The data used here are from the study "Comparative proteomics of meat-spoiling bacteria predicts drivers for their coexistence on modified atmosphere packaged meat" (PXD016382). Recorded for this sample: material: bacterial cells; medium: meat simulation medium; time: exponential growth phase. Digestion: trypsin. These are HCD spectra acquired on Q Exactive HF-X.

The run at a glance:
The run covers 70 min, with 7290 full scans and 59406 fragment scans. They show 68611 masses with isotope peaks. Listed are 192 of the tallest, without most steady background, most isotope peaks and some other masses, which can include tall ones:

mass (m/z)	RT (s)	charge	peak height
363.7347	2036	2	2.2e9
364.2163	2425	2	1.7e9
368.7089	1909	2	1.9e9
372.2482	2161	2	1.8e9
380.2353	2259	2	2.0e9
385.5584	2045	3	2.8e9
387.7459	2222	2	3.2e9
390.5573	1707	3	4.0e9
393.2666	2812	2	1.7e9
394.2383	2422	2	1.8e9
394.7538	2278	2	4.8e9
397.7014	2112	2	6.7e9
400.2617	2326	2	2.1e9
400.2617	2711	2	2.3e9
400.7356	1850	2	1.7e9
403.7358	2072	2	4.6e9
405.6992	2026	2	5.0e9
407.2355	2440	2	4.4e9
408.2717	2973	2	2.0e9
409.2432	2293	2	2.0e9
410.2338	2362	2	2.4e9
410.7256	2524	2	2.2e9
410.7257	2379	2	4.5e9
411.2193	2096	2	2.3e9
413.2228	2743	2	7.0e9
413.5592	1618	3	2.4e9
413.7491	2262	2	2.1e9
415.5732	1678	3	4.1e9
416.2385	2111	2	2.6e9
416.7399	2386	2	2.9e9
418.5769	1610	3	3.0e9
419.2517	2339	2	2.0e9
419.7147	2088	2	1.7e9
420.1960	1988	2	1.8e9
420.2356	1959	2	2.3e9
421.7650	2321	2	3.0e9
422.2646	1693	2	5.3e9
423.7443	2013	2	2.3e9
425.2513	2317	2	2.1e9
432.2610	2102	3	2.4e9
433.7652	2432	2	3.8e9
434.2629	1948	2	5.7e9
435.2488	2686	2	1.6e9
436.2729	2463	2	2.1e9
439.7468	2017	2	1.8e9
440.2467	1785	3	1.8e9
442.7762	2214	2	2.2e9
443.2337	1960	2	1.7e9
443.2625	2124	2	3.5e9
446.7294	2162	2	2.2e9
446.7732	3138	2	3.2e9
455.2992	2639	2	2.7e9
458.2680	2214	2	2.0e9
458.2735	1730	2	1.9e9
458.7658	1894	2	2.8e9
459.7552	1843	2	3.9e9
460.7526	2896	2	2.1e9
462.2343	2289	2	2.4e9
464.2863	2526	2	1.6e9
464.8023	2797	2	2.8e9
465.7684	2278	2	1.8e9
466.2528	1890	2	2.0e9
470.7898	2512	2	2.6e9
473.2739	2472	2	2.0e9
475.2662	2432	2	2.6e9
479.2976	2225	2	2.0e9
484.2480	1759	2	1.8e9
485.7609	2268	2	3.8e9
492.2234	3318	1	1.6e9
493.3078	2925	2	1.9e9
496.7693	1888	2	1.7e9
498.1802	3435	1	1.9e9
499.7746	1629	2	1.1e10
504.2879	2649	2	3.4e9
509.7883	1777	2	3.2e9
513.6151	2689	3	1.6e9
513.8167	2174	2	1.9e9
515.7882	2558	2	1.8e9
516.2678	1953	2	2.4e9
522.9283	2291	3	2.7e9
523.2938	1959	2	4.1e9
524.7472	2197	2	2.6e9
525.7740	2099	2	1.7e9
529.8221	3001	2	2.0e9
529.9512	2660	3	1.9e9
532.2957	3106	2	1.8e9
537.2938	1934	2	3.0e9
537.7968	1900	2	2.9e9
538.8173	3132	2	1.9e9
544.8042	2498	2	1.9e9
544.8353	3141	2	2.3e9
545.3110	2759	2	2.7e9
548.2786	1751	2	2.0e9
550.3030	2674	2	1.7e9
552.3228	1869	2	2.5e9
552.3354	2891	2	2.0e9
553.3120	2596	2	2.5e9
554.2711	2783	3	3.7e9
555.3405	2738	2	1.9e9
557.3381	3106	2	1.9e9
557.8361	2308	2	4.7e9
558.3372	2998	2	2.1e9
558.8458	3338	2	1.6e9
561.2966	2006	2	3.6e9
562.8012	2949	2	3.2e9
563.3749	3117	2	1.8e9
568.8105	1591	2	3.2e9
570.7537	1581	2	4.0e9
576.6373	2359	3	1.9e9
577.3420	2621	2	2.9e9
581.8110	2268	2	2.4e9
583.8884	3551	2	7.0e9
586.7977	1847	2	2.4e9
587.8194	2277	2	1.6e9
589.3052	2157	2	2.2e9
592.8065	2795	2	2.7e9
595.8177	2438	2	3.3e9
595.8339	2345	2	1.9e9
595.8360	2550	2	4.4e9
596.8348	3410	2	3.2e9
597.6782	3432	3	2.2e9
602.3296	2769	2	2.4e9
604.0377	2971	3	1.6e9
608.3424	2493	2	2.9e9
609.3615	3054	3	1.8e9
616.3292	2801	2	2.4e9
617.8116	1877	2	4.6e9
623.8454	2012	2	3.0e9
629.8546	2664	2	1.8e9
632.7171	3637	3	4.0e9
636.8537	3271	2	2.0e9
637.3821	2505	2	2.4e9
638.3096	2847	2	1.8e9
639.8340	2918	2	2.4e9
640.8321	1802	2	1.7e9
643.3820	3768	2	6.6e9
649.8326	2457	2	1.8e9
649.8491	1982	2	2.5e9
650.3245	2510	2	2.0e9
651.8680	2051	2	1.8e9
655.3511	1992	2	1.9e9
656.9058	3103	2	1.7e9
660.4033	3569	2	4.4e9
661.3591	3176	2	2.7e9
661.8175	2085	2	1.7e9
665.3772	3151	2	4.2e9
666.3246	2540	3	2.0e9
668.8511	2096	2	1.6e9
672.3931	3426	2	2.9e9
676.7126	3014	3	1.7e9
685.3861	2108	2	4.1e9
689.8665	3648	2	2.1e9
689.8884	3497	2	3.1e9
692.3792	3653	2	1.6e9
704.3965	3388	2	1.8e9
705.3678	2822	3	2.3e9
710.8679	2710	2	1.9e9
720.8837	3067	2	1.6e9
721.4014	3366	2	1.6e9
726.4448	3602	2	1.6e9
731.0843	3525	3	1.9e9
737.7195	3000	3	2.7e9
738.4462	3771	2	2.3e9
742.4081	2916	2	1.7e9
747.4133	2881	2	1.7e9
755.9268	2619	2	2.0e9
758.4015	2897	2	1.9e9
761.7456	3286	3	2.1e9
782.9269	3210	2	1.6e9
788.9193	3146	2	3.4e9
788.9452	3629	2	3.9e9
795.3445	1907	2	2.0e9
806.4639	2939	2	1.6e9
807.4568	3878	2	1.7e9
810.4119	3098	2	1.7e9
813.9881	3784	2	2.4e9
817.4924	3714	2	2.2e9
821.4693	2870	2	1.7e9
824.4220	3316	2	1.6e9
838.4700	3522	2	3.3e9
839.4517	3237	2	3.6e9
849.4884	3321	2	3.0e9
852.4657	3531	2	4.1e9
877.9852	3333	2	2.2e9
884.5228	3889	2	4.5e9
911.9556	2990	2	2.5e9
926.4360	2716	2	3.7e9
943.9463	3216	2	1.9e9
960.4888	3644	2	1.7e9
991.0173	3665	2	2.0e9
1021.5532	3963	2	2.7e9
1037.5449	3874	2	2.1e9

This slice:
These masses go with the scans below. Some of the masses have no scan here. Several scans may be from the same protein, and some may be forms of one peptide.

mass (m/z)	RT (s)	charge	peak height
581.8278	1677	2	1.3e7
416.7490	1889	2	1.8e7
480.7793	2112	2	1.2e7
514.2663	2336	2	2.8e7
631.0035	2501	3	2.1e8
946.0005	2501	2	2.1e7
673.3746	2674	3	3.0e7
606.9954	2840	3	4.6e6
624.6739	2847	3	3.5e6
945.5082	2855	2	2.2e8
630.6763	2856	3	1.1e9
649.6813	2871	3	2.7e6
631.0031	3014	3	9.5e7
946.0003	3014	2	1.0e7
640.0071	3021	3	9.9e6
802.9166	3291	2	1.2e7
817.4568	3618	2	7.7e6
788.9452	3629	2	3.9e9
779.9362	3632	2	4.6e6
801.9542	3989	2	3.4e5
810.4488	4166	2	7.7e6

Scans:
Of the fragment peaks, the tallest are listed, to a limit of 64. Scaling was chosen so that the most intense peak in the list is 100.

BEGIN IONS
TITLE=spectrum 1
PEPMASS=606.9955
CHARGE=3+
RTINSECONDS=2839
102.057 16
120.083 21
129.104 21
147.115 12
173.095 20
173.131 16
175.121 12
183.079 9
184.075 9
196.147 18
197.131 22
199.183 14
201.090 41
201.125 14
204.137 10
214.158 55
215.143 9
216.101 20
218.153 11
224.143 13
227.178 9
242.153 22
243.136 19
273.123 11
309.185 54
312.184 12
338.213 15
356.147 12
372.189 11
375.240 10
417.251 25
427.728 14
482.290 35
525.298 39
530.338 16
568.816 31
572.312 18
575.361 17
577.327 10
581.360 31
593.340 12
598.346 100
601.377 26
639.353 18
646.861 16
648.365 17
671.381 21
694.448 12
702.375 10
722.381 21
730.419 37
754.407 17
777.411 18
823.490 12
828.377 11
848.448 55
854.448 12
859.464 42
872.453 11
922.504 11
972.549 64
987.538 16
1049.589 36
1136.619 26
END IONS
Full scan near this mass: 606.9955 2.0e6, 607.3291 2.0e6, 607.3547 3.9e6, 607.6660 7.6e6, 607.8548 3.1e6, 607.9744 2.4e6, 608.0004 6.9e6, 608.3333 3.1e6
Peaks accounted for: {"147.12": "y1", "577.33": "y5", "648.37": "y6", "777.41": "y7", "848.45": "y8", "572.31": "b5", "671.38": "b6", "872.45": "b8", "129.10": "y1-H2O", "854.45": "b8-H2O", "427.73": "b8-H2O^2", "102.06": "Imm-E"}
Peptide candidates: {"NKTDLVNSVAEATELSK": "probable"}
Protein: HU family DNA-binding protein (hbs, A0A1D2JWY2)

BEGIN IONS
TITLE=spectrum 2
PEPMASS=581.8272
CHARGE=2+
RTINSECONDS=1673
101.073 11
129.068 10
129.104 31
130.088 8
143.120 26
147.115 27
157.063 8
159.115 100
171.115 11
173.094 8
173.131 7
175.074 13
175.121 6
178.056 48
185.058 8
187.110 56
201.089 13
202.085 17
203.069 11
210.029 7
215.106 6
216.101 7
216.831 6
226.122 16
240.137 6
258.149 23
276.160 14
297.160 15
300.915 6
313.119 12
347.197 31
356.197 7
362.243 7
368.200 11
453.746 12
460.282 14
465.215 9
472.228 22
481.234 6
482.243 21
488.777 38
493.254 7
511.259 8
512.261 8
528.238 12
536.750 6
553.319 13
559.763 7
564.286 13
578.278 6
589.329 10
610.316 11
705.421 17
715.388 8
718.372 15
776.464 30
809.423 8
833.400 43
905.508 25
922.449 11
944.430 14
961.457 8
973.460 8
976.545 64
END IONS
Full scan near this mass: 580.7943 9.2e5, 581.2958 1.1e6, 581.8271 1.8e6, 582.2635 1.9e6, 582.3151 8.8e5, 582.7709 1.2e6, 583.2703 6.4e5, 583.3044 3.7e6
Peaks accounted for: {"147.12": "y1", "362.24": "y3", "705.42": "y6", "776.46": "y7", "905.51": "y8", "976.55": "y9", "488.78": "y9^2", "187.11": "b2", "258.15": "b3", "129.10": "y1-H2O", "130.09": "y1-NH3", "240.14": "b3-H2O", "159.12": "a2"}
Peptide candidates: {"SVAEATELSKK": "confident"}
Protein: HU family DNA-binding protein (hbs, A0A1D2JWY2)

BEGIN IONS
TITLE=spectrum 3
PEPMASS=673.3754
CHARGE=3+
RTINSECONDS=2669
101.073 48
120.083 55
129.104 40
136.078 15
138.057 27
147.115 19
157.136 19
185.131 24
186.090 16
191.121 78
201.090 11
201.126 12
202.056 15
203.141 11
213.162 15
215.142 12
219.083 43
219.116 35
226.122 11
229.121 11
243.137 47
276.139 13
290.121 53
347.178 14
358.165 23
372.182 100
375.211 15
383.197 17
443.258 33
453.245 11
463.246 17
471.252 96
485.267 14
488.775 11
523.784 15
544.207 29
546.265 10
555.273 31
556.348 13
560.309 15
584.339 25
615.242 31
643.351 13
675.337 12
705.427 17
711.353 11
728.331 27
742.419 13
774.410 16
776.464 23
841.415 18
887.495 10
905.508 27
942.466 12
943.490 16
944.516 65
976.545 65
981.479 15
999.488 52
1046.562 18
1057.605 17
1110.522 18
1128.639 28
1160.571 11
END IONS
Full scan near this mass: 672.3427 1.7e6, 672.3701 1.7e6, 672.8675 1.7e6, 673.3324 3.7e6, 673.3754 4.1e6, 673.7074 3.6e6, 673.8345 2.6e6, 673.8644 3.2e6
Against scan 1, the neutral mass is about 199.14 Da heavier. Shared peaks include that scan's y1. Moved by the same mass: scan 1's y5 to 776.46 (y7 here), y7 to 976.55 (y9 here).
Peaks accounted for: {"147.12": "y1", "705.43": "y6", "776.46": "y7", "905.51": "y8", "976.55": "y9", "488.78": "y9^2", "186.09": "b2", "643.35": "b6", "742.42": "b7", "943.49": "b9", "129.10": "y1-H2O", "887.50": "y8-H2O", "1057.61": "y10-H2O", "463.25": "b9-H2O^2"}
Peptide candidates: {"ANKTDLVNSVAEATELSKK": "confident"}
Protein: HU family DNA-binding protein (hbs, A0A1D2JWY2)

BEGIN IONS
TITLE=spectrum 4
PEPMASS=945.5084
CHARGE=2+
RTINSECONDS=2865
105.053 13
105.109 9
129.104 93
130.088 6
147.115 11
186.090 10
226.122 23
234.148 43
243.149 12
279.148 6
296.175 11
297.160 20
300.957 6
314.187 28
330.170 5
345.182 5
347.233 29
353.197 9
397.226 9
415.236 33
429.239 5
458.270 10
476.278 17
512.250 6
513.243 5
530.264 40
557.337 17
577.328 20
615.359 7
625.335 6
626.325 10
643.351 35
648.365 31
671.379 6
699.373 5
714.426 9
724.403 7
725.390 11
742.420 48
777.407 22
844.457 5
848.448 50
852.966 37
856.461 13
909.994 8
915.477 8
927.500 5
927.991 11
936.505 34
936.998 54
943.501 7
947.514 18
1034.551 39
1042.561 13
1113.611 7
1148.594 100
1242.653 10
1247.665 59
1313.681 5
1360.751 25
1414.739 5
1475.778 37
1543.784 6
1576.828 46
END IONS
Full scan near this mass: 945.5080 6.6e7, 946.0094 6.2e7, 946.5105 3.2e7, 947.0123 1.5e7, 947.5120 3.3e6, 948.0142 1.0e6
Relative to scan 1, the neutral mass is about 71.04 Da heavier. The peaks in common include scan 1's y1, y5, y6, y7 and y8. Moved by the same mass: that scan's b5 to 643.35 (b6 here), b6 to 742.42 (b7 here), b8 to 943.50 (b9 here).
Peaks accounted for: {"147.12": "y1", "234.15": "y2", "347.23": "y3", "476.28": "y4", "577.33": "y5", "648.37": "y6", "777.41": "y7", "848.45": "y8", "947.51": "y9", "1034.55": "y10", "1148.59": "y11", "1247.67": "y12", "1360.75": "y13", "1475.78": "y14", "1576.83": "y15", "852.97": "y16^2", "909.99": "y17^2", "186.09": "b2", "314.19": "b3", "415.24": "b4", "530.26": "b5", "643.35": "b6", "742.42": "b7", "856.46": "b8", "943.50": "b9", "1042.56": "b10", "1113.61": "b11", "1242.65": "b12", "1313.68": "b13", "1414.74": "b14", "1543.78": "b15", "129.10": "y1-H2O", "130.09": "y1-NH3", "458.27": "y4-H2O", "844.46": "y16-NH3^2", "296.18": "b3-H2O", "297.16": "b3-NH3", "397.23": "b4-H2O", "512.25": "b5-H2O", "513.24": "b5-NH3", "625.34": "b6-H2O", "626.33": "b6-NH3", "724.40": "b7-H2O", "725.39": "b7-NH3", "714.43": "a7", "936.51": "precursor-H2O^2", "937.00": "precursor-NH3^2", "243.15": "NK internal", "330.17": "TDL internal", "345.18": "KTD internal", "429.24": "TDLV internal"}
Peptide candidates: {"ANKTDLVNSVAEATELSK": "confident"}
Protein: HU family DNA-binding protein (hbs, A0A1D2JWY2)

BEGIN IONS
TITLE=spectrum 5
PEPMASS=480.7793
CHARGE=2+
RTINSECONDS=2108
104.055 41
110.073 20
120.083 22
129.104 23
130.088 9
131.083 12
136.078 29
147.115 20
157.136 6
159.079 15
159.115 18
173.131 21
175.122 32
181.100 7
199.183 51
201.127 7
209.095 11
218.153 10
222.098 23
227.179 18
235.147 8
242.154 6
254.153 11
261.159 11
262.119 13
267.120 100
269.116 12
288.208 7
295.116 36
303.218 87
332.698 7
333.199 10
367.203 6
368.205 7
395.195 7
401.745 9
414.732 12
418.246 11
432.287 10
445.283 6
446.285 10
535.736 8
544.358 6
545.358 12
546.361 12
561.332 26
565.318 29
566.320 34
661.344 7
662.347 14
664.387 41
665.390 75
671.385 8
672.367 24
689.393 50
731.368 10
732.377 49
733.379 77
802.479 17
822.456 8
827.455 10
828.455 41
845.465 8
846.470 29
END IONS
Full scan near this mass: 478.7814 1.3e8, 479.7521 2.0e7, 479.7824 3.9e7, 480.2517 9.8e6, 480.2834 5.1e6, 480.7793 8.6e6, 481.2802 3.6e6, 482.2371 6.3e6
Peaks accounted for: {"147.12": "y1", "218.15": "y2", "432.29": "y4", "561.33": "y5", "689.39": "y6", "802.48": "y7", "401.75": "y7^2", "159.08": "b2", "129.10": "y1-H2O", "130.09": "y1-NH3", "201.13": "y2-NH3", "671.39": "y6-H2O", "672.37": "y6-NH3", "254.15": "b3-H2O", "131.08": "a2"}
Peptide candidates: {"ASIQETLAK": "confident"}
Protein: HU family DNA-binding protein (hbs, A0A1D2JWY2)

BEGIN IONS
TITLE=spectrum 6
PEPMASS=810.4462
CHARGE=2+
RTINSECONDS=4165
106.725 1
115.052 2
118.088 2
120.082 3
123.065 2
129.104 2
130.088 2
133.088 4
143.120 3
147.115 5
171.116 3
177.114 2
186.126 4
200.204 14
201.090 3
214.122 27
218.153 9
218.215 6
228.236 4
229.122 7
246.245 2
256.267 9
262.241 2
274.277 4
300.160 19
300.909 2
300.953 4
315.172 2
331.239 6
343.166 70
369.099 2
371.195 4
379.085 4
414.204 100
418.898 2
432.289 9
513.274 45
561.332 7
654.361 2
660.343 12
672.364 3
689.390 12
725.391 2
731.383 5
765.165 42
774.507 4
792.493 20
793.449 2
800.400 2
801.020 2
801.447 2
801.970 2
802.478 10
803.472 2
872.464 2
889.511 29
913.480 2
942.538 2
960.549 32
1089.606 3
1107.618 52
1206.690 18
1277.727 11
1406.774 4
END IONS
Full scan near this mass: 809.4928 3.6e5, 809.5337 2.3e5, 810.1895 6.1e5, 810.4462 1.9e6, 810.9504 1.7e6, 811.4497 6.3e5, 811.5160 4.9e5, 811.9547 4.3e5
Relative to scan 5, this peptide measures about 659.33 Da heavier. Recurring here: that scan's y1, y2, y4, y5, y6 and y7.
Peaks accounted for: {"147.12": "y1", "218.15": "y2", "331.24": "y3", "432.29": "y4", "561.33": "y5", "689.39": "y6", "802.48": "y7", "889.51": "y8", "960.55": "y9", "1107.62": "y10", "1206.69": "y11", "1277.73": "y12", "1406.77": "y13", "115.05": "b1", "214.12": "b2", "343.17": "b3", "414.20": "b4", "513.27": "b5", "660.34": "b6", "731.38": "b7", "129.10": "y1-H2O", "130.09": "y1-NH3", "672.36": "y6-NH3", "942.54": "y9-H2O", "1089.61": "y10-H2O", "800.40": "b8-H2O", "186.13": "a2", "315.17": "a3", "801.45": "precursor-H2O^2", "143.12": "AV-CO internal", "171.12": "AV internal", "201.09": "EA internal", "229.12": "VE internal", "300.16": "VEA internal", "371.20": "IQE internal", "120.08": "Imm-F"}
Peptide candidates: {"(+43.01)-AVEAVFASIQETLAK": "probable"}
Protein: HU family DNA-binding protein (hbs, A0A1D2JWY2)

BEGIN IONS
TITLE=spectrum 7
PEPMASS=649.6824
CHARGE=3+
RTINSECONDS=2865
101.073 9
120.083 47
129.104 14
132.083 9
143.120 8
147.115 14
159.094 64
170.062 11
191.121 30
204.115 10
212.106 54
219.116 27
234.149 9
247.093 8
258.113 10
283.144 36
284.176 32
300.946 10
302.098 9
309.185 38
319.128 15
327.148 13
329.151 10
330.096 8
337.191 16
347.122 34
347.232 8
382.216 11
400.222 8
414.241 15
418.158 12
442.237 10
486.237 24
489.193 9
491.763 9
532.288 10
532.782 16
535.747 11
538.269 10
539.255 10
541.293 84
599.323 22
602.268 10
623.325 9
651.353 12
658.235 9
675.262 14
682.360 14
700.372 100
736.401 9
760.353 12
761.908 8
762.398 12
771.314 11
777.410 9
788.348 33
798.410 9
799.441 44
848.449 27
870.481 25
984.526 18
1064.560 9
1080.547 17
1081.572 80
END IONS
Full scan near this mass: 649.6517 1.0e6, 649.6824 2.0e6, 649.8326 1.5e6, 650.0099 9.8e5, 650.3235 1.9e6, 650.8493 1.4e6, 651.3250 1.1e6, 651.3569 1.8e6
Peaks accounted for: {"147.12": "y1", "234.15": "y2", "347.23": "y3", "777.41": "y7", "848.45": "y8", "700.37": "b6", "799.44": "b7", "400.22": "b7^2", "129.10": "y1-H2O", "682.36": "b6-H2O", "491.76": "b9-H2O^2", "1081.57": "b10-H2O", "541.29": "b10-H2O^2", "101.07": "a1", "414.24": "LVNS internal", "442.24": "DLVN internal"}
Peptide candidates: {"(+57.02)-ANKTDLVNSVAEATELSK": "unlikely", "ANK(+57.02)TDLVNSVAEATELSK": "unlikely"}
Protein: HU family DNA-binding protein (hbs, A0A1D2JWY2), if the peptide is right

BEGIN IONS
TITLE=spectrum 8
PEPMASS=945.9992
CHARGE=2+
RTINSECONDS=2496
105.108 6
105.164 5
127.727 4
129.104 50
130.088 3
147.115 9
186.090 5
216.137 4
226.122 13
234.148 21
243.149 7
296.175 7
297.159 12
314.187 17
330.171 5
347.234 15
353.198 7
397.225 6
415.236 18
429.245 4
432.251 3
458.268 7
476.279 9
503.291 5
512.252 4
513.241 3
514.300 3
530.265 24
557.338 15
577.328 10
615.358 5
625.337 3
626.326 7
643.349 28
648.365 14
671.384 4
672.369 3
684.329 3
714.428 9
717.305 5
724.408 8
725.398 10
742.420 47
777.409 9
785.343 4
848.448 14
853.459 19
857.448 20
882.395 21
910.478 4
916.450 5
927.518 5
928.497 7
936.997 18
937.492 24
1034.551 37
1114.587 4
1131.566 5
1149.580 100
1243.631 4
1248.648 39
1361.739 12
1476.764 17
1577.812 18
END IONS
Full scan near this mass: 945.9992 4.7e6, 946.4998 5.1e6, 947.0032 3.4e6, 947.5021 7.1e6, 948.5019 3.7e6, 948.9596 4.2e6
Compared with scan 4, this peptide measures about 0.98 Da heavier. Shared peaks include scan 4's y2, y3, y4, y5, y6, y7, y8 and y10. Moved by the same mass: scan 4's b8 to 857.45, b11 to 1114.59, b12 to 1243.63, y11 to 1149.58, y12 to 1248.65.
Peaks accounted for: {"147.12": "y1", "234.15": "y2", "347.23": "y3", "476.28": "y4", "577.33": "y5", "648.37": "y6", "777.41": "y7", "848.45": "y8", "1034.55": "y10", "1149.58": "y11", "1248.65": "y12", "1361.74": "y13", "1476.76": "y14", "1577.81": "y15", "853.46": "y16^2", "910.48": "y17^2", "186.09": "b2", "314.19": "b3", "415.24": "b4", "530.27": "b5", "643.35": "b6", "742.42": "b7", "857.45": "b8", "1114.59": "b11", "1243.63": "b12", "129.10": "y1-H2O", "130.09": "y1-NH3", "216.14": "y2-H2O", "458.27": "y4-H2O", "1131.57": "y11-H2O", "672.37": "y13-H2O^2", "296.18": "b3-H2O", "297.16": "b3-NH3", "397.23": "b4-H2O", "512.25": "b5-H2O", "513.24": "b5-NH3", "625.34": "b6-H2O", "626.33": "b6-NH3", "724.41": "b7-H2O", "725.40": "b7-NH3", "615.36": "a6", "714.43": "a7", "937.00": "precursor-H2O^2", "937.49": "precursor-NH3^2", "243.15": "NK internal", "330.17": "TDL internal"}
Peptide candidates: {"ANKTDLVN(+0.98)SVAEATELSK": "confident"}
Protein: HU family DNA-binding protein (hbs, A0A1D2JWY2)

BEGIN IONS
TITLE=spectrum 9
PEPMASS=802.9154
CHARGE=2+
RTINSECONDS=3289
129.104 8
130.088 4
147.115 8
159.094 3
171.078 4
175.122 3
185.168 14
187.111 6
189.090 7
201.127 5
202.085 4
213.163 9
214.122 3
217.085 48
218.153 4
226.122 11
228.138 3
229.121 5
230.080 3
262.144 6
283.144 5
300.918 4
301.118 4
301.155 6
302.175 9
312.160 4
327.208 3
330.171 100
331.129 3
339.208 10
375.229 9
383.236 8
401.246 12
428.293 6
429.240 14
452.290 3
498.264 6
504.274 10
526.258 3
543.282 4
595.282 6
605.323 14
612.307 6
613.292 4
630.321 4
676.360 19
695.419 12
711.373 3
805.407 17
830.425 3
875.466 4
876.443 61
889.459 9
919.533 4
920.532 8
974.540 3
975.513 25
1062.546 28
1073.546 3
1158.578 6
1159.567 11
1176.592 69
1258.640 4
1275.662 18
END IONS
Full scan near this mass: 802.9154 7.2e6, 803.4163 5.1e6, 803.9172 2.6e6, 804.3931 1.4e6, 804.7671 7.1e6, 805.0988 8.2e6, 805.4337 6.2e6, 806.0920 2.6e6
Peaks accounted for: {"147.12": "y1", "262.14": "y2", "375.23": "y3", "504.27": "y4", "605.32": "y5", "676.36": "y6", "805.41": "y7", "876.44": "y8", "975.51": "y9", "1062.55": "y10", "1176.59": "y11", "1275.66": "y12", "217.09": "b2", "330.17": "b3", "429.24": "b4", "543.28": "b5", "630.32": "b6", "129.10": "y1-H2O", "130.09": "y1-NH3", "1158.58": "y11-H2O", "1159.57": "y11-NH3", "1258.64": "y12-NH3", "312.16": "b3-H2O", "526.26": "b5-NH3", "612.31": "b6-H2O", "613.29": "b6-NH3", "711.37": "b7-H2O", "189.09": "a2", "302.18": "a3", "401.25": "a4", "185.17": "LV-CO internal", "187.11": "SV internal", "201.13": "DL-CO internal", "202.09": "NS internal", "213.16": "LV internal", "214.12": "VN internal", "229.12": "DL internal", "283.14": "VNS-H2O internal", "301.16": "VNS internal", "327.21": "LVN internal"}
Peptide candidates: {"TDLVNSVAEATELS(+27.99)K": "probable"}
Protein: HU family DNA-binding protein (hbs, A0A1D2JWY2)

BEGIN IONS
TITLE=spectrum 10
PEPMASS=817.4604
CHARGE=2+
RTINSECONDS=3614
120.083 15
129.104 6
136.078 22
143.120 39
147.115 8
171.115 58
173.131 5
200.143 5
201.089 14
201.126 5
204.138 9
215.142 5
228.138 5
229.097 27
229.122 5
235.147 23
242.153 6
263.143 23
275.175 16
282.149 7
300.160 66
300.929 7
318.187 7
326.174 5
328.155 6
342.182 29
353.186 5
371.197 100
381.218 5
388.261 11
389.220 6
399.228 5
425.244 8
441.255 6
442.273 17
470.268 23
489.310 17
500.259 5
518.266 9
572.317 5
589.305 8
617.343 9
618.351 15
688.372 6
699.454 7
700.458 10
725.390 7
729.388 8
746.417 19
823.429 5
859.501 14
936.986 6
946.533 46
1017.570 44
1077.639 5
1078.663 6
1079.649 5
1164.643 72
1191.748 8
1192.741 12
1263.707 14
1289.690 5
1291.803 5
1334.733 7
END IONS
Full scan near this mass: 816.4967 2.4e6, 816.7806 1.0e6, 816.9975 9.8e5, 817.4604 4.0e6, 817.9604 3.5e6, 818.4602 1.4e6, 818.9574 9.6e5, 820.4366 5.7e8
Peaks accounted for: -
Peptide candidates: unassigned

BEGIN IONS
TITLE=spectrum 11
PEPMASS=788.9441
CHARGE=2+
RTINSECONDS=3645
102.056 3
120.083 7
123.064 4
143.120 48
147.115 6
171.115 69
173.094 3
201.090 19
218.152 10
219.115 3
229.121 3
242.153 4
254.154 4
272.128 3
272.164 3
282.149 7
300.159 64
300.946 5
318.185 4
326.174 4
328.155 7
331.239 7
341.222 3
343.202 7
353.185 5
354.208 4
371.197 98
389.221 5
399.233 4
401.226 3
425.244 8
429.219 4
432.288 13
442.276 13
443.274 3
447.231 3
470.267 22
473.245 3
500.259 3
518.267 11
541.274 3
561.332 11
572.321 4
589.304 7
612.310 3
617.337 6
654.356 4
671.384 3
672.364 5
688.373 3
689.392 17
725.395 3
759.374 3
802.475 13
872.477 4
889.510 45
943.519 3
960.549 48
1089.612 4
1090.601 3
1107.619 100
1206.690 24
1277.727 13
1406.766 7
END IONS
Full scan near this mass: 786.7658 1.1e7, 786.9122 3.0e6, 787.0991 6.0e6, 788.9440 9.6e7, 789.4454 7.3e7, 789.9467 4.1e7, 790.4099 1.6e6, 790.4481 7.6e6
Relative to scan 6, the neutral mass is about 43.00 Da lighter. Shared peaks include scan 6's y6, y7, y8, y9, y10, y11, y12 and y13. Moved by the same mass: that scan's b2 to 171.12, b3 to 300.16, b4 to 371.20, b5 to 470.27, b6 to 617.34.
Peaks accounted for: {"147.12": "y1", "218.15": "y2", "331.24": "y3", "432.29": "y4", "561.33": "y5", "689.39": "y6", "802.48": "y7", "889.51": "y8", "960.55": "y9", "1107.62": "y10", "1206.69": "y11", "1277.73": "y12", "1406.77": "y13", "171.12": "b2", "300.16": "b3", "371.20": "b4", "470.27": "b5", "617.34": "b6", "688.37": "b7", "671.38": "y6-H2O", "672.36": "y6-NH3", "872.48": "y8-NH3", "943.52": "y9-NH3", "1089.61": "y10-H2O", "1090.60": "y10-NH3", "282.15": "b3-H2O", "353.19": "b4-H2O", "143.12": "a2", "272.16": "a3", "343.20": "a4", "173.09": "EA-CO internal", "201.09": "EA internal", "219.12": "FA internal", "229.12": "VE internal", "242.15": "IQ internal", "318.19": "AVF internal", "389.22": "AVFA internal", "447.23": "EAVF internal", "102.06": "Imm-E", "120.08": "Imm-F"}
Peptide candidates: {"AVEAVFASIQETLAK": "confident"}
Protein: HU family DNA-binding protein (hbs, A0A1D2JWY2)

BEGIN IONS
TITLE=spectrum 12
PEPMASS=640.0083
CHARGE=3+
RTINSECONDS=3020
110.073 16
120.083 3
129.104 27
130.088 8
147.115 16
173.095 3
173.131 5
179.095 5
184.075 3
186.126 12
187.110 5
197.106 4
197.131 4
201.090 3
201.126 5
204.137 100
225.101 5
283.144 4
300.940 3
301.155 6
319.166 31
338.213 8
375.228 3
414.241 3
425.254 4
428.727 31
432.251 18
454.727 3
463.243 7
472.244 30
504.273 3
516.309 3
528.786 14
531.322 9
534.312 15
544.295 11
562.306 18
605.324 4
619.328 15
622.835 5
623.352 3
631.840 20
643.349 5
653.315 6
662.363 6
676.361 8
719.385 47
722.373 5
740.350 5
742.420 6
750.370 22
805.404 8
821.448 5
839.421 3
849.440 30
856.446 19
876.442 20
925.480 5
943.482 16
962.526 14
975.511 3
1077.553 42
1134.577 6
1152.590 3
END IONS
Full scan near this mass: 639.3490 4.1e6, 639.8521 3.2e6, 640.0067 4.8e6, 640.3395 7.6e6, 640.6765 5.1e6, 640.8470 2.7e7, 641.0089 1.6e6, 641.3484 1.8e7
Relative to scan 4, the neutral mass is about 28.00 Da heavier. Shared peaks include that scan's b6, b7 and y1. Moved by the same mass: that scan's y3 to 375.23, y4 to 504.27, y5 to 605.32, y6 to 676.36, y7 to 805.40.
Peaks accounted for: {"147.12": "y1", "375.23": "y3", "504.27": "y4", "605.32": "y5", "676.36": "y6", "805.40": "y7", "876.44": "y8", "975.51": "y9", "643.35": "b6", "742.42": "b7", "129.10": "y1-H2O", "130.09": "y1-NH3", "925.48": "b9-H2O", "463.24": "b9-H2O^2", "283.14": "VNS-H2O internal", "301.16": "VNS internal", "414.24": "LVNS internal"}
Peptide candidates: {"ANKTDLVNSVAEATELS(+27.99)K": "probable"}
Protein: HU family DNA-binding protein (hbs, A0A1D2JWY2)

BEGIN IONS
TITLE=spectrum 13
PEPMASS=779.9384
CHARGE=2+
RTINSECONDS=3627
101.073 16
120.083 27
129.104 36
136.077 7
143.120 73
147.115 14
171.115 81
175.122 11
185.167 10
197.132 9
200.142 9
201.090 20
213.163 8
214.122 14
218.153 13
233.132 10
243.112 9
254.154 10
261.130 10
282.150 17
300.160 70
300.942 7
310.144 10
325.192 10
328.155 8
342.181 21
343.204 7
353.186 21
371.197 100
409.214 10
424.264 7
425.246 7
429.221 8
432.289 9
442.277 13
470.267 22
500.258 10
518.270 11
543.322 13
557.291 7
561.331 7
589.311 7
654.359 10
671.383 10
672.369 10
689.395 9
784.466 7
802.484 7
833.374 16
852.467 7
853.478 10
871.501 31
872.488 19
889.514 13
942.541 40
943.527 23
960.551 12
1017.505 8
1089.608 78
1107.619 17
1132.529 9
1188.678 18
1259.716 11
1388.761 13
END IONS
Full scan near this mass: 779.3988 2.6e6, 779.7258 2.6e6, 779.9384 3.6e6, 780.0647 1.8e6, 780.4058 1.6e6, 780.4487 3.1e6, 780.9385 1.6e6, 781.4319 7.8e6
Peaks accounted for: -
Peptide candidates: unknown

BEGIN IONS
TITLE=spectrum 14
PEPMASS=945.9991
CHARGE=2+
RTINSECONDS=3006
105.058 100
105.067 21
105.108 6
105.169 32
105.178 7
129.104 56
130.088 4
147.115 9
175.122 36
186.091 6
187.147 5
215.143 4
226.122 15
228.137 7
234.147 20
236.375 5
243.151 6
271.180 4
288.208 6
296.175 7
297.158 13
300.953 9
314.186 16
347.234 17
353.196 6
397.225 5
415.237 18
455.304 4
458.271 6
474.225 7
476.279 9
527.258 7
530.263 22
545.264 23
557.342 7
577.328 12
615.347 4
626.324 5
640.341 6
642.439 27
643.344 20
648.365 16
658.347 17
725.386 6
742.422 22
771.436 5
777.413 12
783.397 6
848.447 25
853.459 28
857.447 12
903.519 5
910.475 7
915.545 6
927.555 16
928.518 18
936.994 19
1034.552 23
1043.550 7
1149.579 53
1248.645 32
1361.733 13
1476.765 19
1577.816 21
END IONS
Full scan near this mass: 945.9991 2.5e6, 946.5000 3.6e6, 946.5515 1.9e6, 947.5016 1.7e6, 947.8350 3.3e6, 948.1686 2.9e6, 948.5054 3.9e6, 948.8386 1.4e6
Same precursor as scan 8, but 8 min later. Shared peaks include that scan's y10, y11, y12, y13, y14, y15, y16^2 and y17^2.
Peaks accounted for: {"147.12": "y1", "234.15": "y2", "347.23": "y3", "476.28": "y4", "577.33": "y5", "648.37": "y6", "777.41": "y7", "848.45": "y8", "1034.55": "y10", "1149.58": "y11", "1248.65": "y12", "1361.73": "y13", "1476.77": "y14", "1577.82": "y15", "853.46": "y16^2", "910.48": "y17^2", "186.09": "b2", "314.19": "b3", "415.24": "b4", "530.26": "b5", "643.34": "b6", "742.42": "b7", "857.45": "b8", "1043.55": "b10", "129.10": "y1-H2O", "130.09": "y1-NH3", "458.27": "y4-H2O", "296.18": "b3-H2O", "297.16": "b3-NH3", "397.23": "b4-H2O", "626.32": "b6-NH3", "725.39": "b7-NH3", "936.99": "precursor-H2O^2"}
Peptide candidates: {"ANKTDLVN(+0.98)SVAEATELSK": "confident"}
Protein: HU family DNA-binding protein (hbs, A0A1D2JWY2)

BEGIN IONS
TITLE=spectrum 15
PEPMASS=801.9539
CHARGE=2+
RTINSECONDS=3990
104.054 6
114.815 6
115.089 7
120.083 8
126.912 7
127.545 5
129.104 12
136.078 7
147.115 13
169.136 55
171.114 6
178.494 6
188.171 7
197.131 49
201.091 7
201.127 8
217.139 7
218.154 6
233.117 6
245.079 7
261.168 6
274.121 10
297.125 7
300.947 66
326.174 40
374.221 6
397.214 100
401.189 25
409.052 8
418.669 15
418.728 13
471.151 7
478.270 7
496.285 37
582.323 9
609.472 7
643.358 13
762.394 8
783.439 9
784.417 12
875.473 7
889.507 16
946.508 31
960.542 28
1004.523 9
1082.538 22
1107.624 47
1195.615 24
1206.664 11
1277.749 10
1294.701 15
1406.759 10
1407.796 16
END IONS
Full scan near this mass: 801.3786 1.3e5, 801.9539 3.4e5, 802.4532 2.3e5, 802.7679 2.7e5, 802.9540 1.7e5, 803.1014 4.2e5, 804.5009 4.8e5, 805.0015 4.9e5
Compared with scan 11, this peptide measures about 26.02 Da heavier. Shared peaks include that scan's y1, y2, y8, y9, y10, y11, y12 and y13. Moved by the same mass: that scan's b2 to 197.13, b3 to 326.17, b4 to 397.21, b5 to 496.29, b6 to 643.36.
Peaks accounted for: {"147.12": "y1", "218.15": "y2", "889.51": "y8", "960.54": "y9", "1107.62": "y10", "1206.66": "y11", "1277.75": "y12", "1406.76": "y13", "197.13": "b2", "326.17": "b3", "397.21": "b4", "496.29": "b5", "643.36": "b6", "129.10": "y1-H2O", "201.13": "y2-NH3", "478.27": "b5-H2O", "169.14": "a2", "171.11": "AV internal", "201.09": "EA internal", "120.08": "Imm-F"}
Peptide candidates: {"(+26.02)-AVEAVFASIQETLAK": "probable"}
Protein: HU family DNA-binding protein (hbs, A0A1D2JWY2)

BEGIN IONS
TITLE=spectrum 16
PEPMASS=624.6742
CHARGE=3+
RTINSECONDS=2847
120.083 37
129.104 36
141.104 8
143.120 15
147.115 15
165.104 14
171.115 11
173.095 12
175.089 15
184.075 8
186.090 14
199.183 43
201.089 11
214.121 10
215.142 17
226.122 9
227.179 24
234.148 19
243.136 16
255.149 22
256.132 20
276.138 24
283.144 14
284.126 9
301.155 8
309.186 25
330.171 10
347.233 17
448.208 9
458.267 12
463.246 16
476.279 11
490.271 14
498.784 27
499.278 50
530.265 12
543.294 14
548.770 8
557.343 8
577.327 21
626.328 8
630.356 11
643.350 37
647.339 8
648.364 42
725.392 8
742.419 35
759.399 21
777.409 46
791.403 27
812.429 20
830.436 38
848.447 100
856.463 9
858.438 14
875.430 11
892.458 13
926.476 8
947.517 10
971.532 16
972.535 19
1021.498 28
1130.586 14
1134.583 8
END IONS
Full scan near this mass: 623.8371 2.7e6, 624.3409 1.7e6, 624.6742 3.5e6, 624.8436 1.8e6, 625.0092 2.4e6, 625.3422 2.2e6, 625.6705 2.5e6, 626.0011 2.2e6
Relative to scan 4, this peptide measures about 18.00 Da lighter. Shared peaks include scan 4's y2, y3, y4, y5, y6, y7, y8 and y9. Shifted by that mass: that scan's y11 to 1130.59.
Peaks accounted for: {"147.12": "y1", "234.15": "y2", "347.23": "y3", "476.28": "y4", "577.33": "y5", "648.36": "y6", "777.41": "y7", "848.45": "y8", "947.52": "y9", "1130.59": "y11", "186.09": "b2", "530.27": "b5", "643.35": "b6", "742.42": "b7", "856.46": "b8", "463.25": "b9^2", "129.10": "y1-H2O", "458.27": "y4-H2O", "630.36": "y6-H2O", "759.40": "y7-H2O", "830.44": "y8-H2O", "626.33": "b6-NH3", "725.39": "b7-NH3", "143.12": "VA-CO internal", "171.12": "VA internal", "173.10": "AT internal", "184.08": "NS(-18.01) internal", "201.09": "AE internal", "214.12": "VN internal", "215.14": "EL-CO internal", "243.14": "EL internal", "283.14": "VNS(-18.01) internal", "330.17": "TDL internal"}
Peptide candidates: {"ANKTDLVNS(-18.01)VAEATELSK": "probable"}
Protein: HU family DNA-binding protein (hbs, A0A1D2JWY2)

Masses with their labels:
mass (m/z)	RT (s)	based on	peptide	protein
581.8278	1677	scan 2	SVAEATELSKK	hbs
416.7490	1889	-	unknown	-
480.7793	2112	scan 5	ASIQETLAK	hbs
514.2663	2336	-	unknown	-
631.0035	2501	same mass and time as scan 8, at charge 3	ANKTDLVN(+0.98)SVAEATELSK	hbs
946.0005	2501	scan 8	ANKTDLVN(+0.98)SVAEATELSK	hbs
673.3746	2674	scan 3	ANKTDLVNSVAEATELSKK	hbs
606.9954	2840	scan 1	NKTDLVNSVAEATELSK	hbs
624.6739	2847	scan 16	ANKTDLVNS(-18.01)VAEATELSK	hbs
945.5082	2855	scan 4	ANKTDLVNSVAEATELSK	hbs
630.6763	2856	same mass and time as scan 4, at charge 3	ANKTDLVNSVAEATELSK	hbs
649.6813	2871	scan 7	(+57.02)-ANKTDLVNSVAEATELSK (only a guess)	hbs, if the peptide is right
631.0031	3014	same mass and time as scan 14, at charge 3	ANKTDLVN(+0.98)SVAEATELSK	hbs
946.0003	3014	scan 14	ANKTDLVN(+0.98)SVAEATELSK	hbs
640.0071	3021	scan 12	ANKTDLVNSVAEATELS(+27.99)K	hbs
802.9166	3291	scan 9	TDLVNSVAEATELS(+27.99)K	hbs
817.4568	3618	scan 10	unknown	-
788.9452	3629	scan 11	AVEAVFASIQETLAK	hbs
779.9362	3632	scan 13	unknown	-
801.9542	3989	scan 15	(+26.02)-AVEAVFASIQETLAK	hbs
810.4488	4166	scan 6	(+43.01)-AVEAVFASIQETLAK	hbs

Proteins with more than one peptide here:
- Scans 1, 2, 3, 4, 5, 6, 8, 9, 11, 12, 14, 15 and 16: 7 peptides of HU family DNA-binding protein (hbs, A0A1D2JWY2). These scans cover residues 2-20 and 25-39 of its 91 residues. Scan 7 may belong here too.